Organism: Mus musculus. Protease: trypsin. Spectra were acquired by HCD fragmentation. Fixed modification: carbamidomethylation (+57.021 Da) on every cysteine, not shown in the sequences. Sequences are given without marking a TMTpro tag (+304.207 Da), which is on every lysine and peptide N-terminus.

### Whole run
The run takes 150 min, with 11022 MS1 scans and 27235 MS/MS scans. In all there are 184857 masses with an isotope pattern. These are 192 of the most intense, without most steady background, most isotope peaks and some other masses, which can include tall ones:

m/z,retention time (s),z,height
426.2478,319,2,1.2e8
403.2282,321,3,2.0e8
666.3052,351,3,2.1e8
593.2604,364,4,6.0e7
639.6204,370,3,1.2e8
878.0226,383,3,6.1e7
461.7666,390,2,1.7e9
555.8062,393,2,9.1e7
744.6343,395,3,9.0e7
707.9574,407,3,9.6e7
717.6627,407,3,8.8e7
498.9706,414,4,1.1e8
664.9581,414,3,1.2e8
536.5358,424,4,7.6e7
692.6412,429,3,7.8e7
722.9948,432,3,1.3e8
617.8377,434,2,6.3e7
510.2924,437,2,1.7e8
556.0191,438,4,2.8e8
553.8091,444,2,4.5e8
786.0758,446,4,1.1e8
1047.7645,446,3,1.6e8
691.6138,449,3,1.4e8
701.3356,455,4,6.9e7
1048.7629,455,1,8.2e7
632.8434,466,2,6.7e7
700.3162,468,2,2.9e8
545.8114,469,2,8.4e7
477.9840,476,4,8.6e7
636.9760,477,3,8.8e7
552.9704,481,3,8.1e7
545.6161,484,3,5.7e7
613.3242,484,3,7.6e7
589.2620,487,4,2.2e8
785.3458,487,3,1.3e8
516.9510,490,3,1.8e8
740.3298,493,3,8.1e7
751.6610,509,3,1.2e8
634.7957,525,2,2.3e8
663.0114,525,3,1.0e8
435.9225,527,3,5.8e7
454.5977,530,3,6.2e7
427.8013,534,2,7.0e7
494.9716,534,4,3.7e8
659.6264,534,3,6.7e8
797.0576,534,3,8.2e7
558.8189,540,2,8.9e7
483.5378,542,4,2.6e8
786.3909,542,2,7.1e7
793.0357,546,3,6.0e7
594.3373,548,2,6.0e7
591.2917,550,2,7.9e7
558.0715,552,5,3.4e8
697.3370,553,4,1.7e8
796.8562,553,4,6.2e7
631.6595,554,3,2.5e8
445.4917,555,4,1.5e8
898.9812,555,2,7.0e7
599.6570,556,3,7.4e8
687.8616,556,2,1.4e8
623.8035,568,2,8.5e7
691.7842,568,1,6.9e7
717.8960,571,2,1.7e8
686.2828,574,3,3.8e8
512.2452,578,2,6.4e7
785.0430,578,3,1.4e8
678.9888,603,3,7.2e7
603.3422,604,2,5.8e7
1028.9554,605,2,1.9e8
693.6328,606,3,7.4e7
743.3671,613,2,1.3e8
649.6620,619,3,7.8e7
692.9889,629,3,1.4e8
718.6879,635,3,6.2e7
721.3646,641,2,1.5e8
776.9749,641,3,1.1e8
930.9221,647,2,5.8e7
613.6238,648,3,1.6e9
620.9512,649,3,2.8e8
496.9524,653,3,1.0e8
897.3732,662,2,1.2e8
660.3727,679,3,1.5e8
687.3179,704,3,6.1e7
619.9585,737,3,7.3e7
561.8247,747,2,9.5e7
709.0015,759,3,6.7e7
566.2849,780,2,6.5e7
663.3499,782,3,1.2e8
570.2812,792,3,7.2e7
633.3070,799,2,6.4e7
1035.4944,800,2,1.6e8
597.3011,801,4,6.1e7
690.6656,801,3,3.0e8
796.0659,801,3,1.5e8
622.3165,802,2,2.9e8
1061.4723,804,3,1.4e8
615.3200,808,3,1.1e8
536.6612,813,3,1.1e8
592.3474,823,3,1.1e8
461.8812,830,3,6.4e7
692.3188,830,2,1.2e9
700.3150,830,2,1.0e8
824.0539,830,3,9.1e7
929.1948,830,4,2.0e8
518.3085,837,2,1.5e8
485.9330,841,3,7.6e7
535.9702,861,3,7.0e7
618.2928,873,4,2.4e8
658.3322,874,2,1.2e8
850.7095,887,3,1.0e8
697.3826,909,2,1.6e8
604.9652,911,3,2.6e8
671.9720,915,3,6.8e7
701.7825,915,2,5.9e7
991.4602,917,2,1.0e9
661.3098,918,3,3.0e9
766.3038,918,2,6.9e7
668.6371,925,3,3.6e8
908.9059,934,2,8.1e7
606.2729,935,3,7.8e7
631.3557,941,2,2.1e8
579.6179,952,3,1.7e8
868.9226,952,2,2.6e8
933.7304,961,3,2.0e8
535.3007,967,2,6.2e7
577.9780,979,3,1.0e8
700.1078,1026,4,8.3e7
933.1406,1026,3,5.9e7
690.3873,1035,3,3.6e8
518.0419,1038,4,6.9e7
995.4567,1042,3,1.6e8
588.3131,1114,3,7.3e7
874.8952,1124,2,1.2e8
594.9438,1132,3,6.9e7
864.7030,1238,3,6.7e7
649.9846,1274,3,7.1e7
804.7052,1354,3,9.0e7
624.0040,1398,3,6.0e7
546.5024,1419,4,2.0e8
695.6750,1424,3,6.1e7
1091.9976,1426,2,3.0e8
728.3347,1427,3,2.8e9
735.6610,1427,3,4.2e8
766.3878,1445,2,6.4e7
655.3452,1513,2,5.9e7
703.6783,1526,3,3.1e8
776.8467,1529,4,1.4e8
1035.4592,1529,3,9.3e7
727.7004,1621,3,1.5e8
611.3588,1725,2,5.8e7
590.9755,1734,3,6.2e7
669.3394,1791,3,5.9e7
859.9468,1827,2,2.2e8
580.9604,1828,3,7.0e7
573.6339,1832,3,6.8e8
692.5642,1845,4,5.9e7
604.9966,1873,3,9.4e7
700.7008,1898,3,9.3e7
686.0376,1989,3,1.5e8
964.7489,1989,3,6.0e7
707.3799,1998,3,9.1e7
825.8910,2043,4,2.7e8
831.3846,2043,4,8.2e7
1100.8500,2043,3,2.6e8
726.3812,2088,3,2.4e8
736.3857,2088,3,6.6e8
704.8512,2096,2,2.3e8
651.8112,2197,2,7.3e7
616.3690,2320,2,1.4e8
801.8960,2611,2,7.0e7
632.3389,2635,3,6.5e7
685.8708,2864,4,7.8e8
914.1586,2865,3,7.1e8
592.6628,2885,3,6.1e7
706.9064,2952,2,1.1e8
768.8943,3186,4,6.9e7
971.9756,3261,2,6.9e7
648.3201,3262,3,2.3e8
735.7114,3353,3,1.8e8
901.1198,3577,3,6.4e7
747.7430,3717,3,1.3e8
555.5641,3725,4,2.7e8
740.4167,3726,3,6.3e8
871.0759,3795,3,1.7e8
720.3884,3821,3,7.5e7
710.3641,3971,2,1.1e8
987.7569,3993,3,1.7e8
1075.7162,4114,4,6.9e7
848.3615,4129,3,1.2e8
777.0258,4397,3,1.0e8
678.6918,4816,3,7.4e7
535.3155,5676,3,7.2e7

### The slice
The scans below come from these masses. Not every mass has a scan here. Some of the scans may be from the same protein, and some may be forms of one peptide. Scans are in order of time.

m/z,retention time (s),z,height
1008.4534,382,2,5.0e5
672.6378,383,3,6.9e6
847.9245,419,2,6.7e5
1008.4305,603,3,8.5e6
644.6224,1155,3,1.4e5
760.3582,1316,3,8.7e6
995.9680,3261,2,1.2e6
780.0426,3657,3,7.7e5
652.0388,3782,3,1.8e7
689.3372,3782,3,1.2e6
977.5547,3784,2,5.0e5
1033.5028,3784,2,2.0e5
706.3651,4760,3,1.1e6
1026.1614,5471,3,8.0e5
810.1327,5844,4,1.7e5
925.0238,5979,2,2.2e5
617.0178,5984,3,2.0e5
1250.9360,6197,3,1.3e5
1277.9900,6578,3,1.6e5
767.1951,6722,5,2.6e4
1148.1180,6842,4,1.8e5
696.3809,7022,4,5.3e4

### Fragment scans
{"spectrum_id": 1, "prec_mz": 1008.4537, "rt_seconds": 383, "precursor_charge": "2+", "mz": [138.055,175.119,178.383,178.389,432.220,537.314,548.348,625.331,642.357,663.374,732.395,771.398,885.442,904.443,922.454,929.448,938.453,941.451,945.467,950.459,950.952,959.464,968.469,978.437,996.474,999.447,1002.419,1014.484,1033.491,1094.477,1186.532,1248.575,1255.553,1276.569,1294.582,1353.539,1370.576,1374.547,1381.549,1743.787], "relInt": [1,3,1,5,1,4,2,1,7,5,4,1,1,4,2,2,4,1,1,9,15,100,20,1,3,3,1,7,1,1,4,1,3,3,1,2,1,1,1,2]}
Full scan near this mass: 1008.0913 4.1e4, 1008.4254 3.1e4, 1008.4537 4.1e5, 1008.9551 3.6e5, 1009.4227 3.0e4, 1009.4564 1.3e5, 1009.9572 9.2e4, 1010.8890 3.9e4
Best candidate: SRDS(ph)GDENEPIQER [high, 99%]
From: Palladin (Palld, Q9ET54)
Peak identities: 175.119 -> y1, 432.220 -> y3, 642.357 -> y5, 771.398 -> y6, 885.442 -> y7, 1014.484 -> y8, 1186.532 -> y10, 1353.539 -> y11, 548.348 -> b2, 663.374 -> b3, 1002.419 -> b6, 1374.547 -> b9, 625.331 -> y5-NH3, 996.474 -> y8-H2O, 1255.553 -> y11-H3PO4, 1370.576 -> y12-H3PO4, 732.395 -> b4-H3PO4, 904.443 -> b6-H3PO4, 1033.491 -> b7-H3PO4, 1276.569 -> b9-H3PO4, 959.464 -> p-H3PO4++, 999.447 -> p-H2O++

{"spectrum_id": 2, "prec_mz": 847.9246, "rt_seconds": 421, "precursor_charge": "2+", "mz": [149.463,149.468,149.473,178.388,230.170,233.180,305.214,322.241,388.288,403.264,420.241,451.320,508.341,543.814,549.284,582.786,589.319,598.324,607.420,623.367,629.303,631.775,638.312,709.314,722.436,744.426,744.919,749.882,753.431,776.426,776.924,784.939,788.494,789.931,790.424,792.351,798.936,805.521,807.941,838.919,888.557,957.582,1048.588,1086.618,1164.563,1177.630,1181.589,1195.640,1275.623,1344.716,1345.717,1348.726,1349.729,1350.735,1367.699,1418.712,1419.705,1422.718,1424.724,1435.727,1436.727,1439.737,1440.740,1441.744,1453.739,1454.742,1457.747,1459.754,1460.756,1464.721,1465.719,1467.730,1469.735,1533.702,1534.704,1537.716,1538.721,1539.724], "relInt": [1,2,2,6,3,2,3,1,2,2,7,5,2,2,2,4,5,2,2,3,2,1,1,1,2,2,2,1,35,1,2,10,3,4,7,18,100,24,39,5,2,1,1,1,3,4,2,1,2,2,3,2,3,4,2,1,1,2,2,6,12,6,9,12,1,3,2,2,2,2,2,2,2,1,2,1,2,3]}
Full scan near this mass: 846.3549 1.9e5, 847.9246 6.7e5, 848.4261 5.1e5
Best candidate: DECT(ph)PTRK [high, 99%]
From: U2 snRNP-associated SURP motif-containing protein (U2surp, Q6NV83)
Peak identities: 451.320 -> y1, 607.420 -> y2, 805.521 -> y4, 403.264 -> y4++, 638.312 -> y7++, 420.241 -> b1, 549.284 -> b2, 709.314 -> b3, 788.494 -> y4-NH3, 888.557 -> y5-H3PO4, 1048.588 -> y6-H3PO4, 1177.630 -> y7-H3PO4, 589.319 -> y7-H3PO4++, 629.303 -> y7-H2O++, 792.351 -> b4-H3PO4, 798.936 -> p-H3PO4++, 838.919 -> p-H2O++, 305.214 -> cleaved tag

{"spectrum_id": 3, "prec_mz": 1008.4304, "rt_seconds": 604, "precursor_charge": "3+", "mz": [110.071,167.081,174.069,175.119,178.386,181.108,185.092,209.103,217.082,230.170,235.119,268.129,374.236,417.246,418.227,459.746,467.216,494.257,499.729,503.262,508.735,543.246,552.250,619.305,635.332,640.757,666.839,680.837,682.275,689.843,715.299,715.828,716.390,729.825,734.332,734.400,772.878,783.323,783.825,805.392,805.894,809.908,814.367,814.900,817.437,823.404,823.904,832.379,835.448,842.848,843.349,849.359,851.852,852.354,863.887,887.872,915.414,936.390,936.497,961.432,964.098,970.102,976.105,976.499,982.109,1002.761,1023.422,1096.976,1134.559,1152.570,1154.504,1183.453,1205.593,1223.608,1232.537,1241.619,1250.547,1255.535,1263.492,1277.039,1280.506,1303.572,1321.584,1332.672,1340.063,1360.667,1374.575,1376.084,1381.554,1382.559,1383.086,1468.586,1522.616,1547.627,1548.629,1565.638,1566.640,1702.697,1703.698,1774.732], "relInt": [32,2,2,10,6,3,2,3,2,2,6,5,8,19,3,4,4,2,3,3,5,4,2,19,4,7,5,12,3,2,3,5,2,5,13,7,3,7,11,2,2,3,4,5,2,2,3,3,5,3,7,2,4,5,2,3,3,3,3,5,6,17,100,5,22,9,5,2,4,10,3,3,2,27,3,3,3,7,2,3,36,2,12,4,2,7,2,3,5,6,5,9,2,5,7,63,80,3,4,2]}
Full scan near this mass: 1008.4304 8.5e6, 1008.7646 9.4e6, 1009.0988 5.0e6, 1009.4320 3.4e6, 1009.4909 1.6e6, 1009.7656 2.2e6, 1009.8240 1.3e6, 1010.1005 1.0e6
Best candidate: S(ph)SSSVTTSEAHPSTPCSSDDSDLER [medium, 80%]; SS(ph)SSVTTSEAHPSTPCSSDDSDLER [very low, 10%]; SSS(ph)SVTTSEAHPSTPCSSDDSDLER [very low, 10%]
From: Vasodilator-stimulated phosphoprotein (Vasp, P70460)
Peak identities (best match): 175.119 -> y1, 417.246 -> y3, 619.305 -> y5, 734.332 -> y6, 849.359 -> y7, 936.390 -> y8, 1023.422 -> y9, 1183.453 -> y10, 1280.506 -> y11, 640.757 -> y11++, 1381.554 -> y12, 1468.586 -> y13, 1565.638 -> y14, 783.323 -> y14++, 1702.697 -> y15, 851.852 -> y15++, 832.379 -> b5, 1250.547 -> b9, 1321.584 -> b10, 729.825 -> b11++, 682.275 -> y12-H2O++, 1547.627 -> y14-H2O, 842.848 -> y15-H2O++, 635.332 -> b4-H3PO4, 715.299 -> b4-H2O, 734.400 -> b5-H3PO4, 814.367 -> b5-H2O, 835.448 -> b6-H3PO4, 915.414 -> b6-H2O, 936.497 -> b7-H3PO4, 1152.570 -> b9-H3PO4, 1232.537 -> b9-H2O, 1223.608 -> b10-H3PO4, 1303.572 -> b10-H2O, 1360.667 -> b11-H3PO4, 680.837 -> b11-H3PO4++, 772.878 -> b13-H3PO4++, 823.404 -> b14-H3PO4++, 1376.084 -> b24-H3PO4++, 1002.761 -> p-NH3+++, 167.081 -> internal PS-H2O, 181.108 -> internal AH-CO, 185.092 -> internal PS, 209.103 -> internal AH, 217.082 -> internal SE, 235.119 -> internal HP, 110.071 -> imm(H), 783.825 -> y14++ M+1, 823.904 -> b14-H3PO4++ M+1, 852.354 -> y15++ M+1, 1382.559 -> y12 M+1, 1548.629 -> y14-H2O M+1, 1566.640 -> y14 M+1, 1703.698 -> y15 M+1

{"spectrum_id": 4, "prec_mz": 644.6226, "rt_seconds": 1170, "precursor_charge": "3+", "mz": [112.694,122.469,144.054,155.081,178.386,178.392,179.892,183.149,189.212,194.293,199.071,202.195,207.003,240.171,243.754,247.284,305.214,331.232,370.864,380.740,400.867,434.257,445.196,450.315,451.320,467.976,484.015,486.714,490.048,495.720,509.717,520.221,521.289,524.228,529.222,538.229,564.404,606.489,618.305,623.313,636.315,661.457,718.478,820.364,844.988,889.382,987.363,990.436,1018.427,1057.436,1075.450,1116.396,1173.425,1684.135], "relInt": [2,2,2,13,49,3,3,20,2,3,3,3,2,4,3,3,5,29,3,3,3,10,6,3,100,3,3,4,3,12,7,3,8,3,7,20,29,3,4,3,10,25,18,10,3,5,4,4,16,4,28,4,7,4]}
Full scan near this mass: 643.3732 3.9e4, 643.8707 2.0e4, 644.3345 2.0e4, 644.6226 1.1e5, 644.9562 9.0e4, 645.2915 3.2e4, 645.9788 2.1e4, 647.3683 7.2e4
Best candidate: ESDS(ph)DS(ph)EGPIK [high, 99%]
From: Phosphatase and actin regulator 4 (Phactr4, Q501J7)
Peak identities: 451.320 -> y1, 564.404 -> y2, 661.457 -> y3, 331.232 -> y3++, 718.478 -> y4, 434.257 -> b1, 521.289 -> b2, 636.315 -> b3, 618.305 -> b3-H2O, 820.364 -> b5-H3PO4, 987.363 -> b6-H3PO4, 1116.396 -> b7-H3PO4, 1173.425 -> b8-H3PO4, 155.081 -> internal GP, 305.214 -> cleaved tag

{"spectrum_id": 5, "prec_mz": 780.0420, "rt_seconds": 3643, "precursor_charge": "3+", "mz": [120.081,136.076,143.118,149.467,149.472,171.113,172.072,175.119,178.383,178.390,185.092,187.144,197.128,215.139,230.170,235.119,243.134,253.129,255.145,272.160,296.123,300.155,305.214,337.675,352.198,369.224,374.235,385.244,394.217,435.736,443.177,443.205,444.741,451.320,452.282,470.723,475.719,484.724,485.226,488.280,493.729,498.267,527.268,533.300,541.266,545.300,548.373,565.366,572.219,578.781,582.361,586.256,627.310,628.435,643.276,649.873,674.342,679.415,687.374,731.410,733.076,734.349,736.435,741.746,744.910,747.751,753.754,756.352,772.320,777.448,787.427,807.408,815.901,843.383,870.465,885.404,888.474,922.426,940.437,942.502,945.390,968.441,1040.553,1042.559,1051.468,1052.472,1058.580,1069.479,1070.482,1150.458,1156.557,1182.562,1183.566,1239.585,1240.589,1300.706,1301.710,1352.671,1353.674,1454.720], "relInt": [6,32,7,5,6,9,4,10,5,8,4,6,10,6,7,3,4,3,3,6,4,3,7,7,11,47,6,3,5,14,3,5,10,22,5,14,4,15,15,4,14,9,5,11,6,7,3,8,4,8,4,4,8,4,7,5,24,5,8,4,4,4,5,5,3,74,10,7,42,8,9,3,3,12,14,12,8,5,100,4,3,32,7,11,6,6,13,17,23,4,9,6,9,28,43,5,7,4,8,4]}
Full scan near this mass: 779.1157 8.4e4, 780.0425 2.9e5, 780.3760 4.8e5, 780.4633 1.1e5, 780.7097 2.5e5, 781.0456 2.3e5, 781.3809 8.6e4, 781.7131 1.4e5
Best candidate: S(ph)GGGELTLGLEPSEEEPPR [high, 99%]
From: Receptor tyrosine-protein kinase erbB-2 (Erbb2, P70424)
Peak identities: 175.119 -> y1, 369.224 -> y3, 498.267 -> y4, 627.310 -> y5, 756.352 -> y6, 843.383 -> y7, 940.437 -> y8, 470.723 -> y8++, 1069.479 -> y9, 1182.562 -> y10, 1239.585 -> y11, 1352.671 -> y12, 586.256 -> b3, 643.276 -> b4, 772.320 -> b5, 885.404 -> b6, 1156.557 -> b9, 255.145 -> y2-NH3, 352.198 -> y3-NH3, 922.426 -> y8-H2O, 1051.468 -> y9-H2O, 488.280 -> b3-H3PO4, 545.300 -> b4-H3PO4, 674.342 -> b5-H3PO4, 787.427 -> b6-H3PO4, 888.474 -> b7-H3PO4, 968.441 -> b7-H2O, 1058.580 -> b9-H3PO4, 1300.706 -> b11-H3PO4, 143.118 -> internal LG-CO, 171.113 -> internal LG, 172.072 -> internal GGG, 185.092 -> internal PS, 187.144 -> internal LT-CO, 197.128 -> internal LT-H2O, 215.139 -> internal LT, 243.134 -> internal EL, 272.160 -> internal TLG, 300.155 -> internal GEL, 385.244 -> internal LTLG, 443.177 -> internal EPSE, 572.219 -> internal PSEEE, 305.214 -> cleaved tag, 1052.472 -> y9-H2O M+1, 1183.566 -> y10 M+1, 1301.710 -> b11-H3PO4 M+1

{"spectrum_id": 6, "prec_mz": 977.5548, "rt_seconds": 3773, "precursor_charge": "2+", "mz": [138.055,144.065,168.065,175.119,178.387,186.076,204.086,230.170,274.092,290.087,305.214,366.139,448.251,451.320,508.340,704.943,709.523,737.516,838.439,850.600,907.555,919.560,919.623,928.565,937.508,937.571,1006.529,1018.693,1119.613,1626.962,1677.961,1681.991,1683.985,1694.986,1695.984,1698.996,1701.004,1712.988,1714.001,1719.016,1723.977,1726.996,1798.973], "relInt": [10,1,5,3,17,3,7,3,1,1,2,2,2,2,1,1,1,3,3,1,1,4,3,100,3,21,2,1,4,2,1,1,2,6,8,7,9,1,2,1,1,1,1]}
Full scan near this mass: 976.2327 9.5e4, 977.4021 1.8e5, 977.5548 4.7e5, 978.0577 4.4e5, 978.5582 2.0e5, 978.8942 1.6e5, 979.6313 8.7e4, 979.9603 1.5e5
Best candidate: KLS(ph)VGAYVSSVR [high, 99%]
From: SEC23-interacting protein (Sec23ip, Q6NZC7)
Peak identities: 175.119 -> y1, 448.251 -> y4, 838.439 -> y8, 937.508 -> y9, 737.516 -> b1, 850.600 -> b2, 1006.529 -> y10-H3PO4, 1119.613 -> y11-H3PO4, 919.623 -> b3-H3PO4, 1018.693 -> b4-H3PO4, 704.943 -> b8-H3PO4++, 709.523 -> a1, 928.565 -> p-H3PO4++, 305.214 -> cleaved tag

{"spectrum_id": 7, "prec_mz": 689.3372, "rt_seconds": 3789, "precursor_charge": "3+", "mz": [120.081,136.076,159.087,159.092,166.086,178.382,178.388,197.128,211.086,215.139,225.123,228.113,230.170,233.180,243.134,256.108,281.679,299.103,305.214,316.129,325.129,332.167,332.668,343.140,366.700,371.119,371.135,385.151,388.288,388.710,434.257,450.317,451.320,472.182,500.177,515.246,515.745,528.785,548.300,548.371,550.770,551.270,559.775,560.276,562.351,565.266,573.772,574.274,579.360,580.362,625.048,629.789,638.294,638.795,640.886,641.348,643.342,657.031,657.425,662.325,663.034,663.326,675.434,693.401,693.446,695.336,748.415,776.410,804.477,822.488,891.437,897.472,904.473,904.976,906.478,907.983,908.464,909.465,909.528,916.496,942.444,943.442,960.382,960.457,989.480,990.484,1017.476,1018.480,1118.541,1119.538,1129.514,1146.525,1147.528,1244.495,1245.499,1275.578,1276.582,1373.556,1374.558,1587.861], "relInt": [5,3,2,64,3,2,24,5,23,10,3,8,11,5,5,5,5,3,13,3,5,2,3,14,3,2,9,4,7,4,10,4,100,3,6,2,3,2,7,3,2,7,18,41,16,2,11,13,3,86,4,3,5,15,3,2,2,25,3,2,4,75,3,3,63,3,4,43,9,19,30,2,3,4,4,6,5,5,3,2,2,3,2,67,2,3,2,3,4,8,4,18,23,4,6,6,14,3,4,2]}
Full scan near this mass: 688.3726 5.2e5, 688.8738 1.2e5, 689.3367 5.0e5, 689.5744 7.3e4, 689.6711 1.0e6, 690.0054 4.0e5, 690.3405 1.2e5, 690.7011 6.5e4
Best candidate: ENDLDS(ph)WELEK [high, 99%]
From: C2 domain-containing protein 2 (C2cd2, E9Q3C1)
Peak identities: 451.320 -> y1, 580.362 -> y2, 693.446 -> y3, 822.488 -> y4, 434.257 -> b1, 548.300 -> b2, 663.326 -> b3, 776.410 -> b4, 891.437 -> b5, 1373.556 -> b8, 562.351 -> y2-H2O, 281.679 -> y2-H2O++, 675.434 -> y3-H2O, 804.477 -> y4-H2O, 960.457 -> b6-H3PO4, 1275.578 -> b8-H3PO4, 748.415 -> a4, 215.139 -> internal EL-CO, 225.123 -> internal EL-H2O, 243.134 -> internal EL, 316.129 -> internal WE, 159.092 -> imm(W), 305.214 -> cleaved tag, 1374.558 -> b8 M+1

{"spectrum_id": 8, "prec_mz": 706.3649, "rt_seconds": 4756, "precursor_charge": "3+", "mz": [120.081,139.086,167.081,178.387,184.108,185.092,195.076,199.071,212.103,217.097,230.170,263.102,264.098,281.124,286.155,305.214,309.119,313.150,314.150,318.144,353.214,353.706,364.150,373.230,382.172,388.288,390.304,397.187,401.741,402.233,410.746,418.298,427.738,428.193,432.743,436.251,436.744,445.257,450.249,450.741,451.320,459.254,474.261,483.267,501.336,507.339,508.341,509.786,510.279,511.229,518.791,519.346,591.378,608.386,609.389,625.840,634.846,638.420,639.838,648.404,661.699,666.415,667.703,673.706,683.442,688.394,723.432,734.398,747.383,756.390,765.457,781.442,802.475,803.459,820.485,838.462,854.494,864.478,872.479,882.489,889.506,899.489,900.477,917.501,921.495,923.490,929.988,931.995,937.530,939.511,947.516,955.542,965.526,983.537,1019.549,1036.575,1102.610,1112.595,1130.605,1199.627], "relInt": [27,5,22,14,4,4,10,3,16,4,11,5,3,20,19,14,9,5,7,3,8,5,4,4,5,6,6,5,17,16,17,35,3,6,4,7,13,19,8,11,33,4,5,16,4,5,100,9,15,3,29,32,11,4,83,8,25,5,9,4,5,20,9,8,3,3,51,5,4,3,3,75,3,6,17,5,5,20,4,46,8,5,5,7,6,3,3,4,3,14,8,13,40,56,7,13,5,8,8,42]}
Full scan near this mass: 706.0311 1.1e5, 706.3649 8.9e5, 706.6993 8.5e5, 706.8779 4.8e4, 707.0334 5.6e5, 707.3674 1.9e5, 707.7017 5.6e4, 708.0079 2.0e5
Best candidate: LTFDTTFS(ph)PNTGK [high, 99%]
From: Non-selective voltage-gated ion channel VDAC2 (Vdac2, Q60930)
Peak identities: 451.320 -> y1, 508.341 -> y2, 609.389 -> y3, 723.432 -> y4, 820.485 -> y5, 410.746 -> y5++, 418.298 -> b1, 519.346 -> b2, 666.415 -> b3, 781.442 -> b4, 882.489 -> b5, 983.537 -> b6, 1130.605 -> b7, 591.378 -> y3-H2O, 353.214 -> y4-H2O++, 353.706 -> y4-NH3++, 802.475 -> y5-H2O, 803.459 -> y5-NH3, 401.741 -> y5-H2O++, 402.233 -> y5-NH3++, 889.506 -> y6-H3PO4, 445.257 -> y6-H3PO4++, 1036.575 -> y7-H3PO4, 518.791 -> y7-H3PO4++, 501.336 -> b2-H2O, 648.404 -> b3-H2O, 864.478 -> b5-H2O, 965.526 -> b6-H2O, 1112.595 -> b7-H2O, 1199.627 -> b8-H3PO4, 390.304 -> a1, 638.420 -> a3, 854.494 -> a5, 955.542 -> a6, 1102.610 -> a7, 673.706 -> p-H3PO4+++, 184.108 -> internal PN-CO, 212.103 -> internal PN, 263.102 -> internal FD, 313.150 -> internal PNT, 364.150 -> internal TFD, 120.081 -> imm(F), 305.214 -> cleaved tag

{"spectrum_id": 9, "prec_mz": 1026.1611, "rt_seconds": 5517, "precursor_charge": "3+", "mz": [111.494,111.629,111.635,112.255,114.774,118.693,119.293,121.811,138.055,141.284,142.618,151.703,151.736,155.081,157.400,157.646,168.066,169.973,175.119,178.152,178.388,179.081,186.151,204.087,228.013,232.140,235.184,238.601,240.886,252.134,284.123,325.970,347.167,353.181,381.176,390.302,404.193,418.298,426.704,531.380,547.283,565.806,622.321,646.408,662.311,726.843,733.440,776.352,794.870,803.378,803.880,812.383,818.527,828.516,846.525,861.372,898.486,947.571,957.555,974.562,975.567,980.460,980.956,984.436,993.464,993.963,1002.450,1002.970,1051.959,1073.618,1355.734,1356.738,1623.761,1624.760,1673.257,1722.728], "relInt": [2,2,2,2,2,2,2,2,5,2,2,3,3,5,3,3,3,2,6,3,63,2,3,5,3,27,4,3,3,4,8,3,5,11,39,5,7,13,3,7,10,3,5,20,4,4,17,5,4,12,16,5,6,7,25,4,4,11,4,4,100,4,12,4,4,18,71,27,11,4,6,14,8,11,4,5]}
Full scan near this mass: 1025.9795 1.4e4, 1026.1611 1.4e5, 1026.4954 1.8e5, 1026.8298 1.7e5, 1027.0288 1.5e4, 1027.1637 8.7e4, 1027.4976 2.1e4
Best candidate: LLDSLEPPGEPGPSTS(ph)IPENDTVDGR [low, 50%]; LLDSLEPPGEPGPS(ph)TSIPENDTVDGR [very low, 30%]; LLDSLEPPGEPGPST(ph)SIPENDTVDGR [very low, 20%]
From: TFG protein (Tfg, Q9Z1A1)
Peak identities (best match): 175.119 -> y1, 232.140 -> y2, 347.167 -> y3, 547.283 -> y5, 662.311 -> y6, 776.352 -> y7, 1002.450 -> y9, 861.372 -> y16++, 418.298 -> b1, 531.380 -> b2, 646.408 -> b3, 733.440 -> b4, 846.525 -> b5, 975.567 -> b6, 1355.734 -> b10, 984.436 -> y9-H2O, 1623.761 -> y16-H3PO4, 812.383 -> y16-H3PO4++, 828.516 -> b5-H2O, 957.555 -> b6-H2O, 390.302 -> a1, 818.527 -> a5, 947.571 -> a6, 155.081 -> internal PG, 252.134 -> internal PPG, 284.123 -> internal PGE, 381.176 -> internal EPPG, 1624.760 -> y16-H3PO4 M+1

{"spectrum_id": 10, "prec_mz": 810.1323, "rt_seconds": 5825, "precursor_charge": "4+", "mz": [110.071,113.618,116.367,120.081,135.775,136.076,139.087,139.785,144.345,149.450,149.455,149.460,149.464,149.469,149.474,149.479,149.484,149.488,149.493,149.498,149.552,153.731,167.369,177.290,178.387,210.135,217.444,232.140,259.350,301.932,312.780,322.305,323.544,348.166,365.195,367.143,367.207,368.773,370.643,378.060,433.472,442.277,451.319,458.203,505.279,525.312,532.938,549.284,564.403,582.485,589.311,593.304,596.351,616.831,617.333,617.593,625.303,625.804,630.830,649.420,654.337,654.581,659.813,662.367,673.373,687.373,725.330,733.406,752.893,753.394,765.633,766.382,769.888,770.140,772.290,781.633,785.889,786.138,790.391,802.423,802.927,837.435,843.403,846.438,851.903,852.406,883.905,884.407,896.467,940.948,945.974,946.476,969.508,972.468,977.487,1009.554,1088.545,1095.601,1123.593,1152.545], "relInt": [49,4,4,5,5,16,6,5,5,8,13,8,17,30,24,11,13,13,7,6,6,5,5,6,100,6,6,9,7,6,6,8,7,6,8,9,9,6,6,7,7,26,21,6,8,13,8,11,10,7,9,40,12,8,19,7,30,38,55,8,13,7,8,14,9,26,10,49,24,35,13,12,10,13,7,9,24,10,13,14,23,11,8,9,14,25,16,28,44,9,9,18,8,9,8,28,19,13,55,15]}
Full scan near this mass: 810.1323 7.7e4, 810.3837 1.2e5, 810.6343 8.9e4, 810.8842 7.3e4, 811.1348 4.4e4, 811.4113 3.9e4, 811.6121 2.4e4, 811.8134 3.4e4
Best candidate: EDLAYLNHIMVS(ph)MSPPEEHAM(ox)PIGR [high, 99%]
From: Transcription factor ETV6 (Etv6, P97360)
Peak identities: 232.140 -> y2, 442.277 -> y4, 589.311 -> y5, 1152.545 -> y10, 625.303 -> y11++, 549.284 -> b2, 662.367 -> b3, 733.406 -> b4, 896.467 -> b5, 1009.554 -> b6, 1123.593 -> b7, 630.830 -> b8++, 687.373 -> b9++, 752.893 -> b10++, 802.423 -> b11++, 525.312 -> y5-CH4SO, 596.351 -> y6-CH4SO, 1088.545 -> y10-CH4SO, 593.304 -> y11-CH4SO++, 659.813 -> y12-H2O++, 725.330 -> y13-H2O++, 883.905 -> y16-H3PO4++, 945.974 -> b14-H3PO4++, 1095.601 -> a7, 365.195 -> internal LNH, 110.071 -> imm(H), 136.076 -> imm(Y), 625.804 -> y11++ M+1, 753.394 -> b10++ M+1, 802.927 -> b11++ M+1, 884.407 -> y16-H3PO4++ M+1, 946.476 -> b14-H3PO4++ M+1

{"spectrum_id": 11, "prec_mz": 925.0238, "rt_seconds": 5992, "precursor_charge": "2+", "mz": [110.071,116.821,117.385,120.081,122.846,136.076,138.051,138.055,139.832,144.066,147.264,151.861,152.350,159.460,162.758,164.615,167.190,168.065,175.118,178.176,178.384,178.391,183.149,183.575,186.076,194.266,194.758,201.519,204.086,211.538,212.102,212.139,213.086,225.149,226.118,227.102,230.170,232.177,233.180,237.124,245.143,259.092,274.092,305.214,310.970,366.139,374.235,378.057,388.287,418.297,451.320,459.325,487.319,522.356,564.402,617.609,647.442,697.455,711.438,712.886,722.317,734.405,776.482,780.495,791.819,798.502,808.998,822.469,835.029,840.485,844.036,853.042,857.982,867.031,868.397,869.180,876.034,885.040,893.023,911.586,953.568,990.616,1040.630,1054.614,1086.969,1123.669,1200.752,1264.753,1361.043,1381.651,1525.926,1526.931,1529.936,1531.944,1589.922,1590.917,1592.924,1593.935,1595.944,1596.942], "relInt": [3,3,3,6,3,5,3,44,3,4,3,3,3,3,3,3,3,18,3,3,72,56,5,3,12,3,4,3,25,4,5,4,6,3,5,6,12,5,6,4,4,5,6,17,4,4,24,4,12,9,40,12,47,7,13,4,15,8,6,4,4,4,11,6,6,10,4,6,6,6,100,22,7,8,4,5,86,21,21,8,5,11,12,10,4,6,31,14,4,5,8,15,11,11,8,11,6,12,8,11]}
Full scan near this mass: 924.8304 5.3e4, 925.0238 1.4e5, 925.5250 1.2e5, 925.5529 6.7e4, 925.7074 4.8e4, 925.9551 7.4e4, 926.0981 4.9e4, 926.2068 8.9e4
Best candidate: S(ph)LPITIEM(ox)LK [high, 99%]
From: Phosphatase and actin regulator 4 (Phactr4, Q501J7)
Peak identities: 451.320 -> y1, 564.402 -> y2, 711.438 -> y3, 840.485 -> y4, 953.568 -> y5, 1054.614 -> y6, 1264.753 -> y8, 647.442 -> y3-CH4SO, 776.482 -> y4-CH4SO, 822.469 -> y4-H2O, 990.616 -> y6-CH4SO, 1200.752 -> y8-CH4SO, 487.319 -> b2-H3PO4, 697.455 -> b4-H3PO4, 798.502 -> b5-H3PO4, 911.586 -> b6-H3PO4, 1040.630 -> b7-H3PO4, 876.034 -> p-H3PO4++, 893.023 -> p-CH4SO++, 305.214 -> cleaved tag

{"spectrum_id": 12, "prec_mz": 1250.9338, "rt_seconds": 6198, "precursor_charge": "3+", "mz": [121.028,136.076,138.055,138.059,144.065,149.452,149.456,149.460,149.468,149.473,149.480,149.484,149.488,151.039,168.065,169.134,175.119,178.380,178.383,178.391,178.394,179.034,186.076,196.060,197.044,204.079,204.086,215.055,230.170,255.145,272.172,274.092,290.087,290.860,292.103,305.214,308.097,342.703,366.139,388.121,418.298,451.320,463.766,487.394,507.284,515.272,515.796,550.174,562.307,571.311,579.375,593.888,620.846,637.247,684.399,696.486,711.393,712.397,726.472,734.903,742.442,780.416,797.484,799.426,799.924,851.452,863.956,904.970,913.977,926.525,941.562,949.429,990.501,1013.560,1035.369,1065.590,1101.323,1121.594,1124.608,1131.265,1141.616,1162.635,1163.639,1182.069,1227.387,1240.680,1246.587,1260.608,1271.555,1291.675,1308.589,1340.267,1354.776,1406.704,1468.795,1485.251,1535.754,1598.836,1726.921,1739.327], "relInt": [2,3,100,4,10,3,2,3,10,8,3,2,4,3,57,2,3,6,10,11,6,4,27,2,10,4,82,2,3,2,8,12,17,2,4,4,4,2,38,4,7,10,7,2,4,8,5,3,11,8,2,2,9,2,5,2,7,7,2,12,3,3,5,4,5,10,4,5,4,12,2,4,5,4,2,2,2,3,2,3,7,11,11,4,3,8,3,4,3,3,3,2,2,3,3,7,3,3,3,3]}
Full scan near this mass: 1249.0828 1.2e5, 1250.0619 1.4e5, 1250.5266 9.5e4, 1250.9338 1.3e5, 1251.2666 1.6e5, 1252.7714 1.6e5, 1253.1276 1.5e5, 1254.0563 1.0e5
Best candidate: LEHLESQVLDEQTYQEDEPTIAS(ph)PVGWPR [high, 99%]
From: Transcription factor ETV6 (Etv6, P97360)
Peak identities: 175.119 -> y1, 272.172 -> y2, 515.272 -> y4, 711.393 -> y6, 949.429 -> y8, 1260.608 -> y11, 418.298 -> b1, 684.399 -> b3, 342.703 -> b3++, 797.484 -> b4, 926.525 -> b5, 463.766 -> b5++, 1013.560 -> b6, 507.284 -> b6++, 1141.616 -> b7, 571.311 -> b7++, 1240.680 -> b8, 620.846 -> b8++, 1468.795 -> b10, 734.903 -> b10++, 799.426 -> b11++, 913.977 -> b13++, 255.145 -> y2-NH3, 780.416 -> y7-H3PO4, 851.452 -> y8-H3PO4, 1065.590 -> y10-H3PO4, 1162.635 -> y11-H3PO4, 1291.675 -> y12-H3PO4, 1406.704 -> y13-H3PO4, 1535.754 -> y14-H3PO4, 562.307 -> b7-H2O++, 904.970 -> b13-H2O++, 136.076 -> imm(Y), 305.214 -> cleaved tag, 799.924 -> b11++ M+1, 1163.639 -> y11-H3PO4 M+1

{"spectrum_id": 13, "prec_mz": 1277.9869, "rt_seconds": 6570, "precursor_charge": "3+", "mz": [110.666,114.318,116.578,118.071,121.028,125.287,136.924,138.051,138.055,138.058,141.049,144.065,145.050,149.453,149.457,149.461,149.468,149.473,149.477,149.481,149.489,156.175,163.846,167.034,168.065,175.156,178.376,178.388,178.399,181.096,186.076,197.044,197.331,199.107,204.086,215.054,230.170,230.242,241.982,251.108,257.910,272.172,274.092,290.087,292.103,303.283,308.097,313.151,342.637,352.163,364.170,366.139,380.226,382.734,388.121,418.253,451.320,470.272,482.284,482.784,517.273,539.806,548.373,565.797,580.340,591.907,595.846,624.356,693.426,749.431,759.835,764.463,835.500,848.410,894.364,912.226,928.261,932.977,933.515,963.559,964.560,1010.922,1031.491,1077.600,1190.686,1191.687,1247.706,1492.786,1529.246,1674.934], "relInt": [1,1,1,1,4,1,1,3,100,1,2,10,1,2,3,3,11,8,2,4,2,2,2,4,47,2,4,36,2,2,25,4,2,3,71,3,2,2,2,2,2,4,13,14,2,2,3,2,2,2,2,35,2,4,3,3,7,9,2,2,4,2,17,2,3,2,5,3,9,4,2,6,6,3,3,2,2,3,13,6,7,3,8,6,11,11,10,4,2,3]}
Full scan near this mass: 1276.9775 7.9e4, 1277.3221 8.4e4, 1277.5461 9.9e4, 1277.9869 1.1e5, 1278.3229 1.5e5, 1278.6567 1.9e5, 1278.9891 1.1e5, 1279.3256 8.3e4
Best candidate: QFIAAQNLGPASGLPTPTSSPSSSSLPSPLS(ph)PTPR [medium, 80%]; QFIAAQNLGPASGLPTPTSSPSSSSLPS(ph)PLSPTPR [very low, 5%]
From: Palladin (Palld, Q9ET54)
Peak identities (best match): 272.172 -> y2, 470.272 -> y4, 1031.491 -> y9, 580.340 -> b2, 693.426 -> b3, 764.463 -> b4, 835.500 -> b5, 963.559 -> b6, 1077.600 -> b7, 1190.686 -> b8, 1247.706 -> b9, 749.431 -> y7-H3PO4, 933.515 -> y9-H3PO4, 964.560 -> b6 M+1, 1191.687 -> b8 M+1

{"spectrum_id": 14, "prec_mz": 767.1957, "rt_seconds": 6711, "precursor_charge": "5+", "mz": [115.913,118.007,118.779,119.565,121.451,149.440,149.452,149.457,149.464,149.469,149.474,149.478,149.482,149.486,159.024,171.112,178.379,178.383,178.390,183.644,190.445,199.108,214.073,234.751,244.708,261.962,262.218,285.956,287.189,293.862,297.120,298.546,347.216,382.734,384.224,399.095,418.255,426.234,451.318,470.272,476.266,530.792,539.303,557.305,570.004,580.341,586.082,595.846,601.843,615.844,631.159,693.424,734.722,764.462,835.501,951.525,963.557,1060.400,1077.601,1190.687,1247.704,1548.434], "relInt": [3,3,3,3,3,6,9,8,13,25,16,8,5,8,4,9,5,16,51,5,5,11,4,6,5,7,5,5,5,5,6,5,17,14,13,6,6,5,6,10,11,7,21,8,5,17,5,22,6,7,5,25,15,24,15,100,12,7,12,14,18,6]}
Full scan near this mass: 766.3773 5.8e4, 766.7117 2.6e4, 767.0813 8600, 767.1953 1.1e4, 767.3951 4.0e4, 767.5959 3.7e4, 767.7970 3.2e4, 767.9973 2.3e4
Best candidate: QFIAAQNLGPASGLPTPTSS(ph)PSSSSLPSPLSPTPR [very low, 30%]; QFIAAQNLGPASGLPT(ph)PTSSPSSSSLPSPLSPTPR [very low, 15%]; QFIAAQNLGPASGLPTPTSSPSS(ph)SSLPSPLSPTPR [very low, 5%]; QFIAAQNLGPASGLPTPTSSPSSS(ph)SLPSPLSPTPR [very low, 5%]
From: Palladin (Palld, Q9ET54), if the peptide is right
Peak identities (best match): 470.272 -> y4, 557.305 -> y5, 384.224 -> y7++, 951.525 -> y9, 476.266 -> y9++, 580.341 -> b2, 693.424 -> b3, 764.462 -> b4, 835.501 -> b5, 963.557 -> b6, 1077.601 -> b7, 1190.687 -> b8, 1247.704 -> b9, 171.112 -> internal LG, 199.108 -> internal PT, 426.234 -> internal PASGL

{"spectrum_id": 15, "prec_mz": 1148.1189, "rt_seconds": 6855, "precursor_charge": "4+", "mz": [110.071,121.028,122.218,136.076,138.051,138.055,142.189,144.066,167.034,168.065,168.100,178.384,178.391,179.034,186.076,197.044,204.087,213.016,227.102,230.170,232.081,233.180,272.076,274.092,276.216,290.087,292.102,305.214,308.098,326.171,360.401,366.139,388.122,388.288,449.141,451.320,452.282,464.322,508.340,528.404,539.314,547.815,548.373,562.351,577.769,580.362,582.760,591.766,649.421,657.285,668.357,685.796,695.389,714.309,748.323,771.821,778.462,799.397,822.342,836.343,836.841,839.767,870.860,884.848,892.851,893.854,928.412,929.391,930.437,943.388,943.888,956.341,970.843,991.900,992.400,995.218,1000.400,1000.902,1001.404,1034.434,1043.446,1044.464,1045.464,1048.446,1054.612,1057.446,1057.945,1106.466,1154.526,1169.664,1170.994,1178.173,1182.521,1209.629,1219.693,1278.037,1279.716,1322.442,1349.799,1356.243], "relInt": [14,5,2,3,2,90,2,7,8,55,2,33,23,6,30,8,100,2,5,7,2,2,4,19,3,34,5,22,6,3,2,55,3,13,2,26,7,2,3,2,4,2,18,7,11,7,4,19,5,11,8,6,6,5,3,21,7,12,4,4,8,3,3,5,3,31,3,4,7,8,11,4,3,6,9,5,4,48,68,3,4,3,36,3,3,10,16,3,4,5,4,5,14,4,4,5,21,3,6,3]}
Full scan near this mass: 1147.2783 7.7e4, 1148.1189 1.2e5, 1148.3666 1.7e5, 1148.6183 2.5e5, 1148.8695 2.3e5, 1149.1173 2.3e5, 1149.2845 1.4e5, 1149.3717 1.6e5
Best candidate: no peptide assigned

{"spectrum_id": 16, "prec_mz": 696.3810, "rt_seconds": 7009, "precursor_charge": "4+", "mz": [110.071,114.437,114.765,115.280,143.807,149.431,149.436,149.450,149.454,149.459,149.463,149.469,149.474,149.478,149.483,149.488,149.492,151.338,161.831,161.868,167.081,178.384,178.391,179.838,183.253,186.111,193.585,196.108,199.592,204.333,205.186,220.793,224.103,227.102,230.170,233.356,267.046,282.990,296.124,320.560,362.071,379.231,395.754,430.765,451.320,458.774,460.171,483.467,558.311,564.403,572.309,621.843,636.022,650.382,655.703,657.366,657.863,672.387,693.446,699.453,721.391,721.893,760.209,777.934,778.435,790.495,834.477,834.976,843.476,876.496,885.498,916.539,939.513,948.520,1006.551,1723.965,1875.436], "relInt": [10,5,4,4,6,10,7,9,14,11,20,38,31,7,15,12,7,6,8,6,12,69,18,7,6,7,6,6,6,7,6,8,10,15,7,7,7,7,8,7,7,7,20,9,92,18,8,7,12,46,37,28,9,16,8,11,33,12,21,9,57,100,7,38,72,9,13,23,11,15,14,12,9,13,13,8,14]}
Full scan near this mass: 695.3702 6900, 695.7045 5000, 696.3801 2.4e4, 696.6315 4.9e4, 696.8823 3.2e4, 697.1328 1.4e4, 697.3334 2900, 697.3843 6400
Best candidate: TPFQVEHVAQLLTGS(ph)PELK [high, 98%]
From: m7GpppX diphosphatase (Dcps, Q9DAR7)
Peak identities: 451.320 -> y1, 564.403 -> y2, 693.446 -> y3, 790.495 -> y4, 395.754 -> y4++, 650.382 -> b3, 778.435 -> b4, 1006.551 -> b6, 572.309 -> b7++, 621.843 -> b8++, 657.366 -> b9++, 721.391 -> b10++, 777.934 -> b11++, 834.477 -> b12++, 916.539 -> y6-H3PO4, 458.774 -> y6-H3PO4++, 227.102 -> internal PE, 110.071 -> imm(H), 721.893 -> b10++ M+1, 834.976 -> b12++ M+1

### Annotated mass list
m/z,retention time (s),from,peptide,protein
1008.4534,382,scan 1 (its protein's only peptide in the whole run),SRDS(ph)GDENEPIQER,Palld (rests on one peptide)
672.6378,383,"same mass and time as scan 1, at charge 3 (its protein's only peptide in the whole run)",SRDS(ph)GDENEPIQER,Palld (rests on one peptide)
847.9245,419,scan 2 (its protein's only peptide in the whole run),DECT(ph)PTRK,U2surp (rests on one peptide)
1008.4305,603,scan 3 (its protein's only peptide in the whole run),S(ph)SSSVTTSEAHPSTPCSSDDSDLER (site uncertain),Vasp (rests on one peptide)
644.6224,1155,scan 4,ESDS(ph)DS(ph)EGPIK,Phactr4
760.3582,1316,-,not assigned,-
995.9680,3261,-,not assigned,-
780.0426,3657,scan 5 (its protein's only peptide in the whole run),S(ph)GGGELTLGLEPSEEEPPR,Erbb2 (rests on one peptide)
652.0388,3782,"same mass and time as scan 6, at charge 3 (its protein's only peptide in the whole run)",KLS(ph)VGAYVSSVR,Sec23ip (rests on one peptide)
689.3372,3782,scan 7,ENDLDS(ph)WELEK,C2cd2
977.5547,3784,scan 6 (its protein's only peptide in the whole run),KLS(ph)VGAYVSSVR,Sec23ip (rests on one peptide)
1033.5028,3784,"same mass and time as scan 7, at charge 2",ENDLDS(ph)WELEK,C2cd2
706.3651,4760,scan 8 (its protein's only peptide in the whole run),LTFDTTFS(ph)PNTGK,Vdac2 (rests on one peptide)
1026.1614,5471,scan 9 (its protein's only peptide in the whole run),LLDSLEPPGEPGPSTS(ph)IPENDTVDGR (site uncertain),Tfg (rests on one peptide)
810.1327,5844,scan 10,EDLAYLNHIMVS(ph)MSPPEEHAM(ox)PIGR,Etv6
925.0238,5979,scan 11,S(ph)LPITIEM(ox)LK,Phactr4
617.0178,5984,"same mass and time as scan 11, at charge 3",S(ph)LPITIEM(ox)LK,Phactr4
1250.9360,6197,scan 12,LEHLESQVLDEQTYQEDEPTIAS(ph)PVGWPR,Etv6
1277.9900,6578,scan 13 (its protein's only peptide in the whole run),QFIAAQNLGPASGLPTPTSSPSSSSLPSPLS(ph)PTPR (site uncertain),Palld (rests on one peptide)
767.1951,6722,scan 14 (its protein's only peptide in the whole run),QFIAAQNLGPASGLPTPTSS(ph)PSSSSLPSPLSPTPR (only a guess),"Palld, if the peptide is right (rests on one peptide)"
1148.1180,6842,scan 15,not assigned,-
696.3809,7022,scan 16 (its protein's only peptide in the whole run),TPFQVEHVAQLLTGS(ph)PELK,Dcps (rests on one peptide)

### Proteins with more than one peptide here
- Scans 1 and 13: 2 peptides of Palladin (Palld, Q9ET54). These scans cover residues 752-786 and 1143-1156 of its 1408 residues. Scan 14 may belong here too.
- Scans 4 and 11: 2 peptides of Phosphatase and actin regulator 4 (Phactr4, Q501J7). These scans cover residues 457-466 and 502-512 of its 694 residues.
- Scans 10 and 12: 2 peptides of Transcription factor ETV6 (Etv6, P97360). These scans cover residues 306-330 and 430-458 of its 485 residues.